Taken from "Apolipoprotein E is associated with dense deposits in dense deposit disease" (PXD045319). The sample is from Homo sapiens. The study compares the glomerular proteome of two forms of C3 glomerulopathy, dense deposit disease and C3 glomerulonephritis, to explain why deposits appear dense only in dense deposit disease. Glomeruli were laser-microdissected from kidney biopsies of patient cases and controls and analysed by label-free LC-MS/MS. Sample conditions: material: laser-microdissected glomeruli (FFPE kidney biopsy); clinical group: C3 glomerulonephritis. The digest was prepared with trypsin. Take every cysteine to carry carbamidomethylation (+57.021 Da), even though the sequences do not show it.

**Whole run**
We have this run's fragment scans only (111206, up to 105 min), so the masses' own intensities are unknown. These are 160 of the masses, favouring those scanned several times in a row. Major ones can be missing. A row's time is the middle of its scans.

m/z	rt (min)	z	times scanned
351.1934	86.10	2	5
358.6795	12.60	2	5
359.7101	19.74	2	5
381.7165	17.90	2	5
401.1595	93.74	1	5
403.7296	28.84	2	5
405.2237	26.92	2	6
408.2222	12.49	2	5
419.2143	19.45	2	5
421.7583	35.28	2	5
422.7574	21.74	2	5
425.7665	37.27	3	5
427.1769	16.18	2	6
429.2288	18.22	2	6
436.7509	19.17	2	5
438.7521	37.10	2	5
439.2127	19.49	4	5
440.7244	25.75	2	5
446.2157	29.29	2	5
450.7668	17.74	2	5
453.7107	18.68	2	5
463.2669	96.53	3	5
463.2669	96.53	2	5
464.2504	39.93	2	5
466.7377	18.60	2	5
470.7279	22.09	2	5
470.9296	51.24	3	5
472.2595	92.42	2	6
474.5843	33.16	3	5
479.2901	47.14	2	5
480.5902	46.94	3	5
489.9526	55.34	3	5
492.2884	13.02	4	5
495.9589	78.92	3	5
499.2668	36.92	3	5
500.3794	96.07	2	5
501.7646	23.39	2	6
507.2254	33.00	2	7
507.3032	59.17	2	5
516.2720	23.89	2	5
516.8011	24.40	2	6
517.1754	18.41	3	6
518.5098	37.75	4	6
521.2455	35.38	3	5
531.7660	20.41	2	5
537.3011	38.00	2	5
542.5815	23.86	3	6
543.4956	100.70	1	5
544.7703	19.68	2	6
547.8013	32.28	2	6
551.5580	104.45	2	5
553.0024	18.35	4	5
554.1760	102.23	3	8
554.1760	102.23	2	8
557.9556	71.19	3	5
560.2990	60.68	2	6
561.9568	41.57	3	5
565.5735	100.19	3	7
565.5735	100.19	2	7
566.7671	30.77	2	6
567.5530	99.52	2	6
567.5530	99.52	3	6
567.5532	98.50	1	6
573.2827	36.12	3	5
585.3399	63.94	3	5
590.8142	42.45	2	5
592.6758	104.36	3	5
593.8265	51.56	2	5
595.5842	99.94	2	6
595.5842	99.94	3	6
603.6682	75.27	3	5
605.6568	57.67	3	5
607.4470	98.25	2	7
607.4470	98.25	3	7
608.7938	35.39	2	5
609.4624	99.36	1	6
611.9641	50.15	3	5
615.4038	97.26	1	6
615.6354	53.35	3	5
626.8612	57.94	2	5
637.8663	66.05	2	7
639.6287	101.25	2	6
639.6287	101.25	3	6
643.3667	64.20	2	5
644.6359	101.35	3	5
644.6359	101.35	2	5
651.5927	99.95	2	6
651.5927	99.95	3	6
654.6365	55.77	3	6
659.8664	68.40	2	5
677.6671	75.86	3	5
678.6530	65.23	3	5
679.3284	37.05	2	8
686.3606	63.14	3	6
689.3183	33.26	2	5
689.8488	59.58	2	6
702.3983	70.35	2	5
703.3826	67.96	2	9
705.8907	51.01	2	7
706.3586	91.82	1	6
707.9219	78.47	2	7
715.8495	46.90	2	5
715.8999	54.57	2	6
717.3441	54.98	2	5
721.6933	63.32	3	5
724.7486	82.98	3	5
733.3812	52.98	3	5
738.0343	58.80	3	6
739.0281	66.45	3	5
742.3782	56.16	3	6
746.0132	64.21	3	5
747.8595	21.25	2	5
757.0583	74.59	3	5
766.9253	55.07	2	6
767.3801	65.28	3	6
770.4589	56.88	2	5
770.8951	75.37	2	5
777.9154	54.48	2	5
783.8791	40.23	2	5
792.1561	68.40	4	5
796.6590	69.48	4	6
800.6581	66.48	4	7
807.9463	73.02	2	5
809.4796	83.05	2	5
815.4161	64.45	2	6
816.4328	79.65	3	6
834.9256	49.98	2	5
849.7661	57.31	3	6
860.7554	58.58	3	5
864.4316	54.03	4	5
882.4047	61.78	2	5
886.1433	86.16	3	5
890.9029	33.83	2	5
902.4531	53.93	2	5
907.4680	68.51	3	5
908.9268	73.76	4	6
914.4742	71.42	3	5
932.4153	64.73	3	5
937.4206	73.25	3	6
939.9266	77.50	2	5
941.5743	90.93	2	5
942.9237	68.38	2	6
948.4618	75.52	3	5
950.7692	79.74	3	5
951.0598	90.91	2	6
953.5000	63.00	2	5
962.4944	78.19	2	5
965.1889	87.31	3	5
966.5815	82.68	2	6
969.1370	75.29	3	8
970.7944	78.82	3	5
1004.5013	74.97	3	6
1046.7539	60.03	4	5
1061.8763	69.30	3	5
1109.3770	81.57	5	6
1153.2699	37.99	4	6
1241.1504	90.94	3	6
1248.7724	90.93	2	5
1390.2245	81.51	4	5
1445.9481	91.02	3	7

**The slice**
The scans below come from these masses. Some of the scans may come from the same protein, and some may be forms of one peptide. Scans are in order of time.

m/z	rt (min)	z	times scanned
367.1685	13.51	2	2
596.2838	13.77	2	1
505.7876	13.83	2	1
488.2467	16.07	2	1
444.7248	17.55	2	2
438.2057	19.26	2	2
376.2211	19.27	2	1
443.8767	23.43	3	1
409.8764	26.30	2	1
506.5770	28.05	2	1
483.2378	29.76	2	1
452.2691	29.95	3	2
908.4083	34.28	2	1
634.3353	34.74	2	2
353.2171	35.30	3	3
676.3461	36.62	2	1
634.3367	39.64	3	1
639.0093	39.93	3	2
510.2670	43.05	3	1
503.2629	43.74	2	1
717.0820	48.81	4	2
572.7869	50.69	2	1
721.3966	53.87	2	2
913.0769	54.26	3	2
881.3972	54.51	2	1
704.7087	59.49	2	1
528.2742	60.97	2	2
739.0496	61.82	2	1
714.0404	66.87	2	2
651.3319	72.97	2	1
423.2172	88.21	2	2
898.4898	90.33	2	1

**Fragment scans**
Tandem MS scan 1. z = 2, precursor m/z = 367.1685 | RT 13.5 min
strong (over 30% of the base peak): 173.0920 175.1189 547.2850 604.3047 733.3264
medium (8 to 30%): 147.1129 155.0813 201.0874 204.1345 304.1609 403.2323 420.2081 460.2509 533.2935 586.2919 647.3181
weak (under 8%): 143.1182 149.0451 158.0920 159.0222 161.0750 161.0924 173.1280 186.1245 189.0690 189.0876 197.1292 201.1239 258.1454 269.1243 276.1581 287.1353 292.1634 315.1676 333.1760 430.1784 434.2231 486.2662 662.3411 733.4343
Proposed sequence: M(ox)GS(-h2o)GVER
Est. probability: 35%
Other candidates: n/a
Annotated peaks:
175.1189	y1
304.1609	y2
403.2323	y3
460.2509	y4
586.2919	y6
430.1784	b5
158.0920	y1-NH3
287.1353	y2-NH3
733.3264	p

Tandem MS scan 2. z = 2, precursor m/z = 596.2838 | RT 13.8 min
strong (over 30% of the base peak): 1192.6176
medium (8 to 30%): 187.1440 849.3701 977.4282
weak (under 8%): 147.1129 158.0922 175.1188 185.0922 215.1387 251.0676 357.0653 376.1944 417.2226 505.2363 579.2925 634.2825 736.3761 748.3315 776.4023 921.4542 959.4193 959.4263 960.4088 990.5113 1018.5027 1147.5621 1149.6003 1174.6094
Proposed sequence: TLQTNEENSR
Est. probability: 99%
Other candidates: n/a
Annotated peaks:
175.1188	y1
376.1944	y3
505.2363	y4
634.2825	y5
849.3701	y7
977.4282	y8
215.1387	b2
158.0922	y1-NH3
959.4193	y8-H2O
960.4088	y8-NH3
187.1440	a2

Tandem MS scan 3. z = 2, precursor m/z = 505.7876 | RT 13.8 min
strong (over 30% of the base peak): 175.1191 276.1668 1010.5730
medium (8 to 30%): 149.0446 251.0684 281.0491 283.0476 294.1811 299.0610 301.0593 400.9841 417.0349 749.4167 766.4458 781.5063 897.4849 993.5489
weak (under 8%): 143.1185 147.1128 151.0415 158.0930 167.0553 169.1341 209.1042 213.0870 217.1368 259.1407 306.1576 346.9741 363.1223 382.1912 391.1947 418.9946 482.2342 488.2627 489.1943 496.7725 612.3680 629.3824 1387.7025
Proposed sequence: IMHAINRR
Est. probability: 95%
Other candidates: n/a
Annotated peaks:
175.1191	y1
629.3824	y5
766.4458	y6
897.4849	y7
382.1912	b3
158.0930	y1-NH3
749.4167	y6-NH3
217.1368	a2
1010.5730	p

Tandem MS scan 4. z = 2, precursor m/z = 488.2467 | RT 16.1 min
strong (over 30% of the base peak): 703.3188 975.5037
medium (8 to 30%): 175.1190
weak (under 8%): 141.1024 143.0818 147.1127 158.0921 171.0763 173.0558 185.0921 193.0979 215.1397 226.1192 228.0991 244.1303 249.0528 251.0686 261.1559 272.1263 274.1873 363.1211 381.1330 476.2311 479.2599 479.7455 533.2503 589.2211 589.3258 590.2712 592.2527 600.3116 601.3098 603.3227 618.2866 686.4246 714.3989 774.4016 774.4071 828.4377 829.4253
Proposed sequence: RDDSDLVR
Est. probability: 90%
Other candidates: n/a
Annotated peaks:
175.1190	y1
274.1873	y2
589.3258	y5
589.2211	b5
158.0921	y1-NH3

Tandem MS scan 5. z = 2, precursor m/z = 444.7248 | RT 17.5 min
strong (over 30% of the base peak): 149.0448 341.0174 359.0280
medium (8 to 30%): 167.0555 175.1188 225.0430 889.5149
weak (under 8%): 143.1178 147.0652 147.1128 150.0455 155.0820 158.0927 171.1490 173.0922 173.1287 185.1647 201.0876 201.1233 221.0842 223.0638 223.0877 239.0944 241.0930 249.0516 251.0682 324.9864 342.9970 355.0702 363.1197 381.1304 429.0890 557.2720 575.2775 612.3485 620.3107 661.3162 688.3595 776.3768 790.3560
Proposed sequence: EALEAAER
Est. probability: 90%
Other candidates: n/a
Annotated peaks:
175.1188	y1
575.2775	y5
688.3595	y6
201.0876	b2
158.0927	y1-NH3
557.2720	y5-H2O
173.0922	a2

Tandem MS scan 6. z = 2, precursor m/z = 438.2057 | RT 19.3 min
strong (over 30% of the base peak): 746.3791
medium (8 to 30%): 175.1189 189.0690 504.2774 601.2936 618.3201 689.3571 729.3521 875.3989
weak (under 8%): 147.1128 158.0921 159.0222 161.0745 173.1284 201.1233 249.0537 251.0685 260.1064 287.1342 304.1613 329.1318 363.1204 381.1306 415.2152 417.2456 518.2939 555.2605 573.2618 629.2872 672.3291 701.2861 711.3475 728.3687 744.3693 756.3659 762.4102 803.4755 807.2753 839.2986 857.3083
Proposed sequence: no reliable match

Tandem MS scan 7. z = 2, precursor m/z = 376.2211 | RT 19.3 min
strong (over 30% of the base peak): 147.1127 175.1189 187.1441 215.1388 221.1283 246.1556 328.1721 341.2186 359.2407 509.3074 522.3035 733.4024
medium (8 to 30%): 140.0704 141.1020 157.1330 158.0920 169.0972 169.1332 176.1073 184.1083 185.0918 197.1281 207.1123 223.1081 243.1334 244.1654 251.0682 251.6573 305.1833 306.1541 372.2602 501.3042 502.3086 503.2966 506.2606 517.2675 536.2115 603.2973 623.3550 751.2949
Proposed sequence: LEPAPPK
Est. probability: 90%
Other candidates: n/a
Annotated peaks:
147.1127	y1
244.1654	y2
341.2186	y3
509.3074	y5
243.1334	b2
215.1388	a2

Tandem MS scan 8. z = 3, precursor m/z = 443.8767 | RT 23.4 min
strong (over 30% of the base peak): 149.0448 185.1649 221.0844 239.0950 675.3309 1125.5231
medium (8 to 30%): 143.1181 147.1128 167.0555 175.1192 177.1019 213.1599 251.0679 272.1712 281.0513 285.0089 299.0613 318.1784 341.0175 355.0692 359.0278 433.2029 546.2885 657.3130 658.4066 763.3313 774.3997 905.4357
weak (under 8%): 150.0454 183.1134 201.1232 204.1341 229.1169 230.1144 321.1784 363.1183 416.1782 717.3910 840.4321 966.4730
Proposed sequence: GFGYK(me)GSCFHR
Est. probability: 40%
Other candidates: n/a
Annotated peaks:
175.1192	y1
763.3313	y6
905.4357	y7
1125.5231	y9
177.1019	a2

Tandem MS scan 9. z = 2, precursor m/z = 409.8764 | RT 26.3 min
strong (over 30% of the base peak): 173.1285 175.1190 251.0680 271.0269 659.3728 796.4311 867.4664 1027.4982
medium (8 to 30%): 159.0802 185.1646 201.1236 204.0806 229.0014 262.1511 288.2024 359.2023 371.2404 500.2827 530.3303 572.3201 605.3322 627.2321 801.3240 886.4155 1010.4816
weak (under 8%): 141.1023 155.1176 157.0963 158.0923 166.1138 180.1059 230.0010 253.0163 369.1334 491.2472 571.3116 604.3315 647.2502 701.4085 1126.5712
Proposed sequence: not identified
Seems to contain ions of: TVCAHEELLR, 3+, precursor 409.88. Ions: y1 175.1190, b2 201.1236, y2 288.2024, y4 530.3303, y5 659.3728, y6 796.4311, y7 867.4664, y8 1027.4982, y9 1126.5712

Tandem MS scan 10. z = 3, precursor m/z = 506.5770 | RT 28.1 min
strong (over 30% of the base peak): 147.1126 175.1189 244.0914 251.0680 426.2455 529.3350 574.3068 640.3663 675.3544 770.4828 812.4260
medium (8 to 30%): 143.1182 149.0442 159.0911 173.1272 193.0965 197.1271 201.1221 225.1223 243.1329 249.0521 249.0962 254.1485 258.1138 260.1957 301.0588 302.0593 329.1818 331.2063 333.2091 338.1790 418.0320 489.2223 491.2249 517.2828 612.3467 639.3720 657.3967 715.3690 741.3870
Proposed sequence: QHIEM(ox)STTGWVGR
Est. probability: 90%
Other candidates: n/a
Annotated peaks:
175.1189	y1
331.2063	y3
517.2828	y4
574.3068	y5
675.3544	y6
338.1790	y6^2
249.0962	b2-NH3
491.2249	b4-NH3
159.0911	Imm-W

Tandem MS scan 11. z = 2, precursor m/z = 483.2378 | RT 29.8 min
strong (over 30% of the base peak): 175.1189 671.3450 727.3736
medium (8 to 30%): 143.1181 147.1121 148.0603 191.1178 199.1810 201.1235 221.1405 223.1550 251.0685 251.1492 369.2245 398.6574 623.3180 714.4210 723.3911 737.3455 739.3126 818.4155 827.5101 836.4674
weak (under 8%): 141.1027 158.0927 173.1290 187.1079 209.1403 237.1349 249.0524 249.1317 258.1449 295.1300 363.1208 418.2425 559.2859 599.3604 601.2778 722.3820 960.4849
Proposed sequence: ARINTDFE
Est. probability: 85%
Other candidates: n/a
Annotated peaks:
148.0603	y1
295.1300	y2
671.3450	b6
818.4155	b7

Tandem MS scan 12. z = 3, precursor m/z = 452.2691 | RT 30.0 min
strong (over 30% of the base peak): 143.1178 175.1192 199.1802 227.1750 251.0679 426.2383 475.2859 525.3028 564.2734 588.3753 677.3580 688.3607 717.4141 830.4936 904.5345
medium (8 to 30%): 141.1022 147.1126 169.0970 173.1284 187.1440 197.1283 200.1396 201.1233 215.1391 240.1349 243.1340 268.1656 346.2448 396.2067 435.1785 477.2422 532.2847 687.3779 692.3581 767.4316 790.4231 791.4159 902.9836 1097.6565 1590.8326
Proposed sequence: KEPAVLELEGK(me)K
Est. probability: 85%
Other candidates: n/a
Annotated peaks:
147.1126	y1
346.2448	y3
475.2859	y4
588.3753	y5
717.4141	y6
830.4936	y7
1097.6565	y10
426.2383	b4
525.3028	b5
767.4316	b7
240.1349	b2-H2O
169.0970	b3-H2O^2
268.1656	int. PAV

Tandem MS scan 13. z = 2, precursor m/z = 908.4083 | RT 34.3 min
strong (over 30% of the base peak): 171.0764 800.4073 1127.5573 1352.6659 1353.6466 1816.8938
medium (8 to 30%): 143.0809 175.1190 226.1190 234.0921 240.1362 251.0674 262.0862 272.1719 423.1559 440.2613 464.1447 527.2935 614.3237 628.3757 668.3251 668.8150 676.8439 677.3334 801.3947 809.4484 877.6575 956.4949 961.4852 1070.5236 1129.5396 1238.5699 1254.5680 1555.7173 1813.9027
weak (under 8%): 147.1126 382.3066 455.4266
Proposed sequence: CTSDPQGNGVWSSPAPR
Est. probability: 99%
Other candidates: n/a
Annotated peaks:
175.1190	y1
272.1719	y2
440.2613	y4
527.2935	y5
614.3237	y6
800.4073	y7
956.4949	y9
1127.5573	y11
1352.6659	y13
676.8439	y13^2
262.0862	b2
464.1447	b4
668.3251	y13-NH3^2
234.0921	a2
226.1190	int. PQ

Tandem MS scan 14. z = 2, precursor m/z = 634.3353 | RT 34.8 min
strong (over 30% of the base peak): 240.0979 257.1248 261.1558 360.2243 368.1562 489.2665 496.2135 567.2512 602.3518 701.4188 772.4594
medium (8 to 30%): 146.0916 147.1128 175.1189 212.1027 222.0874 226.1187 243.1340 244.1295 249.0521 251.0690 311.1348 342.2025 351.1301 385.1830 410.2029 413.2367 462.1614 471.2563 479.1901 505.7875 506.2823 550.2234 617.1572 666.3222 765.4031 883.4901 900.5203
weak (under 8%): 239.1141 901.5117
Proposed sequence: TEHQAVLAE(me)QK
Est. probability: 85%
Other candidates: n/a
Annotated peaks:
147.1128	y1
489.2665	y4
602.3518	y5
701.4188	y6
772.4594	y7
900.5203	y8
368.1562	b3
496.2135	b4
567.2512	b5
666.3222	b6
471.2563	y4-H2O
883.4901	y8-NH3
479.1901	b4-NH3
550.2234	b5-NH3

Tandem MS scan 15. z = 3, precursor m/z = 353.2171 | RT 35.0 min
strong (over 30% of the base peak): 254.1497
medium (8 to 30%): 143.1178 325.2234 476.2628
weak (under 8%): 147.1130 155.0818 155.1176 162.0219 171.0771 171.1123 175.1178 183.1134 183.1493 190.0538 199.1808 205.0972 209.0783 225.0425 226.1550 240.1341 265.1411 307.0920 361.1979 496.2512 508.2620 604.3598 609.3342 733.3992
Proposed sequence: no peptide assigned

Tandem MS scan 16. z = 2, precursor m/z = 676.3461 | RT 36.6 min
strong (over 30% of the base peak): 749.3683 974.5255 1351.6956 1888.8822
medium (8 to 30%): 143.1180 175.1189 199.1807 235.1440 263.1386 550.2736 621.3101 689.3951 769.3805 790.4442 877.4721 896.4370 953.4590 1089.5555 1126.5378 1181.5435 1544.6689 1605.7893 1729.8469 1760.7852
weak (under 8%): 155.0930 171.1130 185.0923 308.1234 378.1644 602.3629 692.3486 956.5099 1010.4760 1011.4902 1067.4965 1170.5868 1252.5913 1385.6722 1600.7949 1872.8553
Proposed sequence: VYDPSTSTLNVR
Est. probability: 99%
Other candidates: n/a
Annotated peaks:
175.1189	y1
602.3629	y5
689.3951	y6
790.4442	y7
877.4721	y8
974.5255	y9
1089.5555	y10
263.1386	b2
378.1644	b3
956.5099	y9-H2O
235.1440	a2

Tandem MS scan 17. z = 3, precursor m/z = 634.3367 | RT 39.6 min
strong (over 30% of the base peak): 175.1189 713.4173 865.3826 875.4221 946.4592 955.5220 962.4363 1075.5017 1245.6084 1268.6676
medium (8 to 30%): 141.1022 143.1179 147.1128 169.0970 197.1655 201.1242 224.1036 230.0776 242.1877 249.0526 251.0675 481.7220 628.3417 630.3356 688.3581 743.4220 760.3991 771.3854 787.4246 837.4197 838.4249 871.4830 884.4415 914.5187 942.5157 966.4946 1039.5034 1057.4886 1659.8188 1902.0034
Proposed sequence: KILDSVGIEADDDRLNK
Est. probability: 99%
Other candidates: n/a
Annotated peaks:
147.1128	y1
760.3991	y6
875.4221	y7
946.4592	y8
1075.5017	y9
1245.6084	y11
1659.8188	y15
242.1877	b2
713.4173	b7
1057.4886	y9-H2O
Likely co-fragmented peptide: TARPFGIQAPGGTSQMER, 3+, precursor 635.32. Ions: y1 175.1189, b6 630.3356, b7 743.4220, y8 865.3826, b8 871.4830, b9 942.5157, y9 962.4363

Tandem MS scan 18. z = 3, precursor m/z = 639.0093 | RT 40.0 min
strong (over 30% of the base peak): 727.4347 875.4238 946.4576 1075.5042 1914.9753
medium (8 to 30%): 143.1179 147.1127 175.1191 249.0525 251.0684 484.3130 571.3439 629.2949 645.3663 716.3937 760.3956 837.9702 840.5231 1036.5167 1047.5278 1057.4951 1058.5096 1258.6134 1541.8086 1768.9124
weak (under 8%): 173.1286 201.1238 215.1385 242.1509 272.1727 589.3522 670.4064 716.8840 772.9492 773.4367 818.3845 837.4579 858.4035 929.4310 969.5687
Against scan 17, this peptide measures about 14.02 Da heavier. Recurring here: scan 17's y1, y6, y7, y8 and y9. Shifted by that mass: scan 17's b7 to 727.4347.
Proposed sequence: K(me)ILDSVGIEADDDRLNK
Est. probability: 90%
Other candidates: n/a
Annotated peaks:
147.1127	y1
645.3663	y5
760.3956	y6
875.4238	y7
946.4576	y8
1075.5042	y9
484.3130	b4
571.3439	b5
670.4064	b6
727.4347	b7
840.5231	b8
969.5687	b9
1768.9124	b16
858.4035	y7-NH3
929.4310	y8-NH3
1057.4951	y9-H2O

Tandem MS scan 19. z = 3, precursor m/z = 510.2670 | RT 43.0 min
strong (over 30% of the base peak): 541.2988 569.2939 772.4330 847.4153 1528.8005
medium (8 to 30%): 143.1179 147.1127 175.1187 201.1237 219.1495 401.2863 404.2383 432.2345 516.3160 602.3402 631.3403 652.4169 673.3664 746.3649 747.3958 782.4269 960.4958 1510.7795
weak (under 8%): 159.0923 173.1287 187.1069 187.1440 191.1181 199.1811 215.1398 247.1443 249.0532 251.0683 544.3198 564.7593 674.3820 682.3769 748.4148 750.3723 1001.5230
Proposed sequence: RQFHLTDDDLLR
Est. probability: 99%
Other candidates: n/a
Annotated peaks:
175.1187	y1
401.2863	y3
516.3160	y4
631.3403	y5
746.3649	y6
847.4153	y7
960.4958	y8
432.2345	b3
569.2939	b4
682.3769	b5
564.7593	b9^2
404.2383	a3
541.2988	a4
187.1440	int. LT-CO
215.1398	int. LT

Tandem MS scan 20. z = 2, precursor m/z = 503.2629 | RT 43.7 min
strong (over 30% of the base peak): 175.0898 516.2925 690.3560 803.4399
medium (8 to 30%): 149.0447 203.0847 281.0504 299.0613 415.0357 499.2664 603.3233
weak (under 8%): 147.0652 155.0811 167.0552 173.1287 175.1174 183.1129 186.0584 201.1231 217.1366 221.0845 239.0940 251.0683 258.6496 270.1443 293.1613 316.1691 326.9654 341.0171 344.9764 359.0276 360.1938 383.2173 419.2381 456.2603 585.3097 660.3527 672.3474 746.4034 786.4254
Proposed sequence: AMISSPPFR
Est. probability: 99%
Other candidates: n/a
Annotated peaks:
175.1174	y1
419.2381	y3
516.2925	y4
258.6496	y4^2
603.3233	y5
690.3560	y6
803.4399	y7
203.0847	b2
316.1691	b3
499.2664	y4-NH3
585.3097	y5-H2O
293.1613	y5-H2O^2
672.3474	y6-H2O
175.0898	a2
173.1287	int. IS-CO
183.1129	int. IS-H2O
201.1231	int. IS

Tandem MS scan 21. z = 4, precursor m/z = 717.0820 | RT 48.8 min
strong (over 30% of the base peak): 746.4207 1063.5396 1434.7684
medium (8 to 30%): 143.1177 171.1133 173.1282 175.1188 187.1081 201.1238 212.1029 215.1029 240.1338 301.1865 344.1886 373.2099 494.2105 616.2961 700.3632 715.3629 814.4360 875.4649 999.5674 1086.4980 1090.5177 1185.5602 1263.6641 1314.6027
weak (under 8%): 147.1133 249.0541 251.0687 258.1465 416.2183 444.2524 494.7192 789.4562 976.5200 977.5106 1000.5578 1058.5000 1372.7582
Proposed sequence: KEEYGHNEVVEYDCNPNFIINGPK
Est. probability: 90%
Other candidates: n/a
Annotated peaks:
147.1133	y1
301.1865	y3
999.5674	y9
258.1465	b2
494.2105	b8^2
1086.4980	b9
1185.5602	b10
1314.6027	b11
240.1338	b2-H2O
1058.5000	a9

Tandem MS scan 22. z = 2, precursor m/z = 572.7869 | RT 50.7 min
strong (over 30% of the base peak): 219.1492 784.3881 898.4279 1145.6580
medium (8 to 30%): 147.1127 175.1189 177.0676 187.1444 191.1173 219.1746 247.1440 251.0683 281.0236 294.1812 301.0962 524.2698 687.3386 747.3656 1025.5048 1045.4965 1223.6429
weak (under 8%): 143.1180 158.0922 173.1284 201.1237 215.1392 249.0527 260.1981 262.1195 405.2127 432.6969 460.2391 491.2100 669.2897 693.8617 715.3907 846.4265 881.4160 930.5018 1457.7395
Proposed sequence: VFNPYTEFK
Est. probability: 99%
Other candidates: n/a
Annotated peaks:
147.1127	y1
294.1812	y2
524.2698	y4
687.3386	y5
784.3881	y6
898.4279	y7
1045.4965	y8
247.1440	b2
405.2127	y3-H2O
219.1492	a2
262.1195	int. FN
491.2100	int. PYTE

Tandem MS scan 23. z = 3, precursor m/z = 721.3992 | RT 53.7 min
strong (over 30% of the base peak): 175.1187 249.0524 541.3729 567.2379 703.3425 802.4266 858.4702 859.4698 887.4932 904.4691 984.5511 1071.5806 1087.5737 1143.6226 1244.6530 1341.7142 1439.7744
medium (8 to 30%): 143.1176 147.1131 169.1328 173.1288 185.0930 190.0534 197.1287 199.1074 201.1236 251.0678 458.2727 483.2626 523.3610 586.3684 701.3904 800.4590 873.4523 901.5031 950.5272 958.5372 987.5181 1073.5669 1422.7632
Proposed sequence: K(me)ILATPPQEDAPSVDIANIR
Est. probability: 40%
Other candidates: n/a
Annotated peaks:
175.1187	y1
586.3684	y5
701.3904	y6
800.4590	y7
887.4932	y8
984.5511	y9
541.3729	b5
523.3610	b5-H2O
567.2379	int. PPQED

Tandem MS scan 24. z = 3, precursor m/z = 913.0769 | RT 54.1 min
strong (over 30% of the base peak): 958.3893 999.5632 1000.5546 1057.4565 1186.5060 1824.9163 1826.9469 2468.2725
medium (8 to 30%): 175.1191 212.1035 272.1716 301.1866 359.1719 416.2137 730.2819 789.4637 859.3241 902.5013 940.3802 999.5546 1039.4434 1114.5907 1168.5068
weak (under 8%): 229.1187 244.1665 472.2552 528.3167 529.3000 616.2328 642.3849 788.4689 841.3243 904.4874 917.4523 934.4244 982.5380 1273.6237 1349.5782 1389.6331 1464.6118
Against scan 21, the neutral mass is about 128.09 Da lighter. Shared peaks include that scan's y3 and y9. Moved by the same mass: scan 21's b9 to 958.3893 (b8 here), b10 to 1057.4565 (b9 here), b11 to 1186.5060 (b10 here).
Proposed sequence: EEYGHNEVVEYDCNPNFIINGPK
Est. probability: 99%
Other candidates: n/a
Annotated peaks:
244.1665	y2
301.1866	y3
528.3167	y5
788.4689	y7
902.5013	y8
999.5632	y9
1273.6237	y11
616.2328	b5
730.2819	b6
859.3241	b7
958.3893	b8
1057.4565	b9
1186.5060	b10
1349.5782	b11
1464.6118	b12
982.5380	y9-NH3
841.3243	b7-H2O
940.3802	b8-H2O
1039.4434	b9-H2O
1168.5068	b10-H2O
212.1035	int. NP
229.1187	int. EV
359.1719	int. PNF
472.2552	int. PNFI

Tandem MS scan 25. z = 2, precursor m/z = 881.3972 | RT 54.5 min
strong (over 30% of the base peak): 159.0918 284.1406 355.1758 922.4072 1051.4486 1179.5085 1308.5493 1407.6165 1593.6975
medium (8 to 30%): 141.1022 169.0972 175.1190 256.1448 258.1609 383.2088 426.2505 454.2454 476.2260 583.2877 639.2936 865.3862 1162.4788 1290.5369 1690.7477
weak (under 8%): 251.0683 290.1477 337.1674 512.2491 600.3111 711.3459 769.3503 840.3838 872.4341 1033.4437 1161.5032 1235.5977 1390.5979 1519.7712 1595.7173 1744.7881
Proposed sequence: APWVEQEGPEYWDR
Est. probability: 99%
Other candidates: n/a
Annotated peaks:
175.1190	y1
290.1477	y2
476.2260	y3
639.2936	y4
865.3862	y6
922.4072	y7
1051.4486	y8
1179.5085	y9
1308.5493	y10
1407.6165	y11
1593.6975	y12
1690.7477	y13
169.0972	b2
355.1758	b3
454.2454	b4
583.2877	b5
711.3459	b6
840.3838	b7
1033.4437	y8-H2O
1161.5032	y9-H2O
1162.4788	y9-NH3
1290.5369	y10-H2O
1390.5979	y11-NH3
337.1674	b3-H2O
141.1022	a2
426.2505	a4
256.1448	int. PW-CO
284.1406	int. PW
383.2088	int. PWV
512.2491	int. PWVE
769.3503	int. PWVEQE
159.0918	Imm-W

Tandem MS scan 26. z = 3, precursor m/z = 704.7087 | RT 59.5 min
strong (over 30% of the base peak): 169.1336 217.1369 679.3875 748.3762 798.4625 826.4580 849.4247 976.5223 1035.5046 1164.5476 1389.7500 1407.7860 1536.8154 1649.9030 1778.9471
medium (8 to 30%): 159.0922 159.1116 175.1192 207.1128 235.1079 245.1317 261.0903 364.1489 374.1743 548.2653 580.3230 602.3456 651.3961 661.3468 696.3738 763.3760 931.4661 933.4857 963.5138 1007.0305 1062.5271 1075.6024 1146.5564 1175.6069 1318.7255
Proposed sequence: VSFELFADKVPK(me)TAENFR
Est. probability: 70%
Other candidates: VSFELFADKVPKTAE(me)NFR 10%
Too few site-determining ions to place the modification firmly.
Annotated peaks (first sequence):
175.1192	y1
976.5223	y8
1075.6024	y9
602.3456	y10^2
1318.7255	y11
1389.7500	y12
1536.8154	y13
1649.9030	y14
1778.9471	y15
963.5138	y16^2
1007.0305	y17^2
679.3875	b12-H2O^2
159.1116	a2
364.1489	int. SFE

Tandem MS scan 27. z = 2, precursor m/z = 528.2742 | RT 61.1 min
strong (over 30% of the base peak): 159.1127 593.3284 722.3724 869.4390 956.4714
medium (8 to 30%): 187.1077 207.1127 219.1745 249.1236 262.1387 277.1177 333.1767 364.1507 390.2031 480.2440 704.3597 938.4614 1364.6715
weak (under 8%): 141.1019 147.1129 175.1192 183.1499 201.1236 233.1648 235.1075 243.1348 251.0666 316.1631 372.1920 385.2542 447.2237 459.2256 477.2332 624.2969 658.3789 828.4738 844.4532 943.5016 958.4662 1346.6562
Proposed sequence: VSFELFADK
Est. probability: 99%
Other candidates: n/a
Annotated peaks:
147.1129	y1
262.1387	y2
333.1767	y3
480.2440	y4
593.3284	y5
722.3724	y6
869.4390	y7
956.4714	y8
187.1077	b2
704.3597	y6-H2O
938.4614	y8-H2O
316.1631	b3-H2O
159.1127	a2
207.1127	int. SF-CO
235.1075	int. SF
243.1348	int. EL
249.1236	int. FE-CO
277.1177	int. FE
364.1507	int. SFE
372.1920	int. FEL-H2O
390.2031	int. FEL
447.2237	int. LFAD
477.2332	int. SFEL

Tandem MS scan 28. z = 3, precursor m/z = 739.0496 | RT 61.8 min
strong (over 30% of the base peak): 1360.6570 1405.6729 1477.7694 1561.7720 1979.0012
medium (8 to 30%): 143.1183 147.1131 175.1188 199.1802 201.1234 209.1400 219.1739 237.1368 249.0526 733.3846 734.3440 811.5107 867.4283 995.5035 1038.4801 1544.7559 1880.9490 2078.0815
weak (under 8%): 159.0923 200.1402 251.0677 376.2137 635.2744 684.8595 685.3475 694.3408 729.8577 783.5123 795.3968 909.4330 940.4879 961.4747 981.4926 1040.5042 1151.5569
Proposed sequence: HVVFGKVK(ac)EGMNIVEAMER
Est. probability: 25%
Other candidates: HVVFGK(ac)VKEGMNIVEAMER 10%
Too few site-determining ions to place the modification firmly.
Annotated peaks (first sequence):
175.1188	y1
635.2744	y5
734.3440	y6
961.4747	y8
940.4879	y16^2
1979.0012	y17
2078.0815	y18
237.1368	b2
684.8595	b12^2
981.4926	y17-NH3^2
209.1400	a2
733.3846	p-NH3^3
143.1183	Imm-K(ac)

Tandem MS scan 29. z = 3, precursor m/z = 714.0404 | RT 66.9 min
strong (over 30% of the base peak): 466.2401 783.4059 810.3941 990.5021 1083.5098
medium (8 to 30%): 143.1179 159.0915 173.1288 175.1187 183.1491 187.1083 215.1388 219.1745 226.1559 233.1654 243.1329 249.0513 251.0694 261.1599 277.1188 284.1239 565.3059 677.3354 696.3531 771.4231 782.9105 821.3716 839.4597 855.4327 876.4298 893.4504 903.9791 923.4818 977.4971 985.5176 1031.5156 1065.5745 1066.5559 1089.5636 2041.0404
Proposed sequence: VSFELFADKVPK(ac)TAENFR
Est. probability: 15%
Other candidates: VSFELFADK(ac)VPKTAENFR 10%
Too few site-determining ions to place the modification firmly.
Annotated peaks (first sequence):
175.1187	y1
782.9105	y13^2
839.4597	y14^2
903.9791	y15^2
977.4971	y16^2
2041.0404	y17
187.1083	b2
143.1179	Imm-K(ac)

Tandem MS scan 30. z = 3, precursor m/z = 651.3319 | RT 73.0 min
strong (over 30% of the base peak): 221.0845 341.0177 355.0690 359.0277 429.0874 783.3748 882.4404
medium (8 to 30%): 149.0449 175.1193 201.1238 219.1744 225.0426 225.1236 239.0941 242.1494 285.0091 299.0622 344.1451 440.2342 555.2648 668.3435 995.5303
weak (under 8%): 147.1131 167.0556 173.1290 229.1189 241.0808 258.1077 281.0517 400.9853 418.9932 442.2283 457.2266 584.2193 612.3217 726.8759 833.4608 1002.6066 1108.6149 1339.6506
Proposed sequence: VQ(deam)DLETRNAELEHQLR
Est. probability: 35%
Other candidates: n/a
Annotated peaks:
175.1193	y1
995.5303	y8
229.1189	b2
344.1451	b3
457.2266	b4
201.1238	a2

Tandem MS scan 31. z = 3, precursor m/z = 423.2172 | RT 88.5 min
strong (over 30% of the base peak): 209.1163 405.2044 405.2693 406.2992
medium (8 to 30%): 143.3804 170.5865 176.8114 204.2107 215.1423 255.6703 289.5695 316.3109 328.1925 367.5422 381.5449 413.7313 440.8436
Proposed sequence: no confident match

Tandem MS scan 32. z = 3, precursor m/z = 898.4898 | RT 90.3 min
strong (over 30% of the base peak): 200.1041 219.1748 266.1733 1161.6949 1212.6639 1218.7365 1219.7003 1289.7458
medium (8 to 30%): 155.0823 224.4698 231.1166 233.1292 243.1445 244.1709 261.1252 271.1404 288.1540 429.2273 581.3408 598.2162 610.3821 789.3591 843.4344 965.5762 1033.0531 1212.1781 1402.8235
Proposed sequence: AGAAPYVQAFDSLLAGPVAEYLK(me)ISK
Est. probability: 30%
Other candidates: n/a
Annotated peaks:
965.5762	y8
1161.6949	y10
581.3408	y10^2
1289.7458	y12
1402.8235	y13
1212.1781	y22^2
200.1041	b3
271.1404	b4
243.1445	a4

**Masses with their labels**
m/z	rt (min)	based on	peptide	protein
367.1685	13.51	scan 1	M(ox)GS(-h2o)GVER (only a guess)	HNRNPM, if the peptide is right
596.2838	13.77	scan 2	TLQTNEENSR	CR1
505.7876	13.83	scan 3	IMHAINRR	DPP4
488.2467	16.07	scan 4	RDDSDLVR	PDS5B
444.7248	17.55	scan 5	EALEAAER	HOMER3
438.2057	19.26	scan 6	no label	-
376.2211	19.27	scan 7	LEPAPPK	PTPRO
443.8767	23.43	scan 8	GFGYK(me)GSCFHR (only a guess)	PPIA, if the peptide is right
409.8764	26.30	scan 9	no label	-
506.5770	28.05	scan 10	QHIEM(ox)STTGWVGR	DPP4
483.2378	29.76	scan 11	ARINTDFE	SPP2
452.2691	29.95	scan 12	KEPAVLELEGK(me)K	CAP1
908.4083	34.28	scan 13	CTSDPQGNGVWSSPAPR	CR1
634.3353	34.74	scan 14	TEHQAVLAE(me)QK	ABCC5
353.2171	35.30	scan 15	no label	-
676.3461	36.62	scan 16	VYDPSTSTLNVR	COL12A1
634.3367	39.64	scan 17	KILDSVGIEADDDRLNK	RPLP2
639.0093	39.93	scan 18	K(me)ILDSVGIEADDDRLNK	RPLP2
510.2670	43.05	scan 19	RQFHLTDDDLLR	GBE1
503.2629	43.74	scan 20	AMISSPPFR	CFHR5
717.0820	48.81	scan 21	KEEYGHNEVVEYDCNPNFIINGPK	CFHR5
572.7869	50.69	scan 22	VFNPYTEFK	EFHD2
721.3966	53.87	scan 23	K(me)ILATPPQEDAPSVDIANIR (only a guess)	TKT, if the peptide is right
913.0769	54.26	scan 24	EEYGHNEVVEYDCNPNFIINGPK	CFHR5
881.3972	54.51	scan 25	APWVEQEGPEYWDR	HLA-C
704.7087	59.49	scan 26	VSFELFADKVPK(me)TAENFR (uncertain)	PPIA, if the peptide is right
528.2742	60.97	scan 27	VSFELFADK	PPIA
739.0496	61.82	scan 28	HVVFGKVK(ac)EGMNIVEAMER (only a guess)	PPIA, if the peptide is right
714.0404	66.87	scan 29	VSFELFADKVPK(ac)TAENFR (only a guess)	PPIA, if the peptide is right
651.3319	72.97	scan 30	VQ(deam)DLETRNAELEHQLR (only a guess)	HOMER3, if the peptide is right
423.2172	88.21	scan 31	no label	-
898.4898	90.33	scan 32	AGAAPYVQAFDSLLAGPVAEYLK(me)ISK (only a guess)	CAP1, if the peptide is right

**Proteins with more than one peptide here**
- Scans 2 and 13: 2 peptides of Complement receptor type 1 (CR1, P17927). These scans cover residues 470-486 and 2027-2036 of its 2039 residues.
- Scans 3 and 10: 2 peptides of Dipeptidyl peptidase 4 (DPP4, P27487). These scans cover residues 344-356 and 590-597 of its 766 residues.
- Scans 20, 21 and 24: 3 peptides of Complement factor H-related protein 5 (CFHR5, Q9BXR6). These scans cover residues 224-247 and 547-555 of its 569 residues.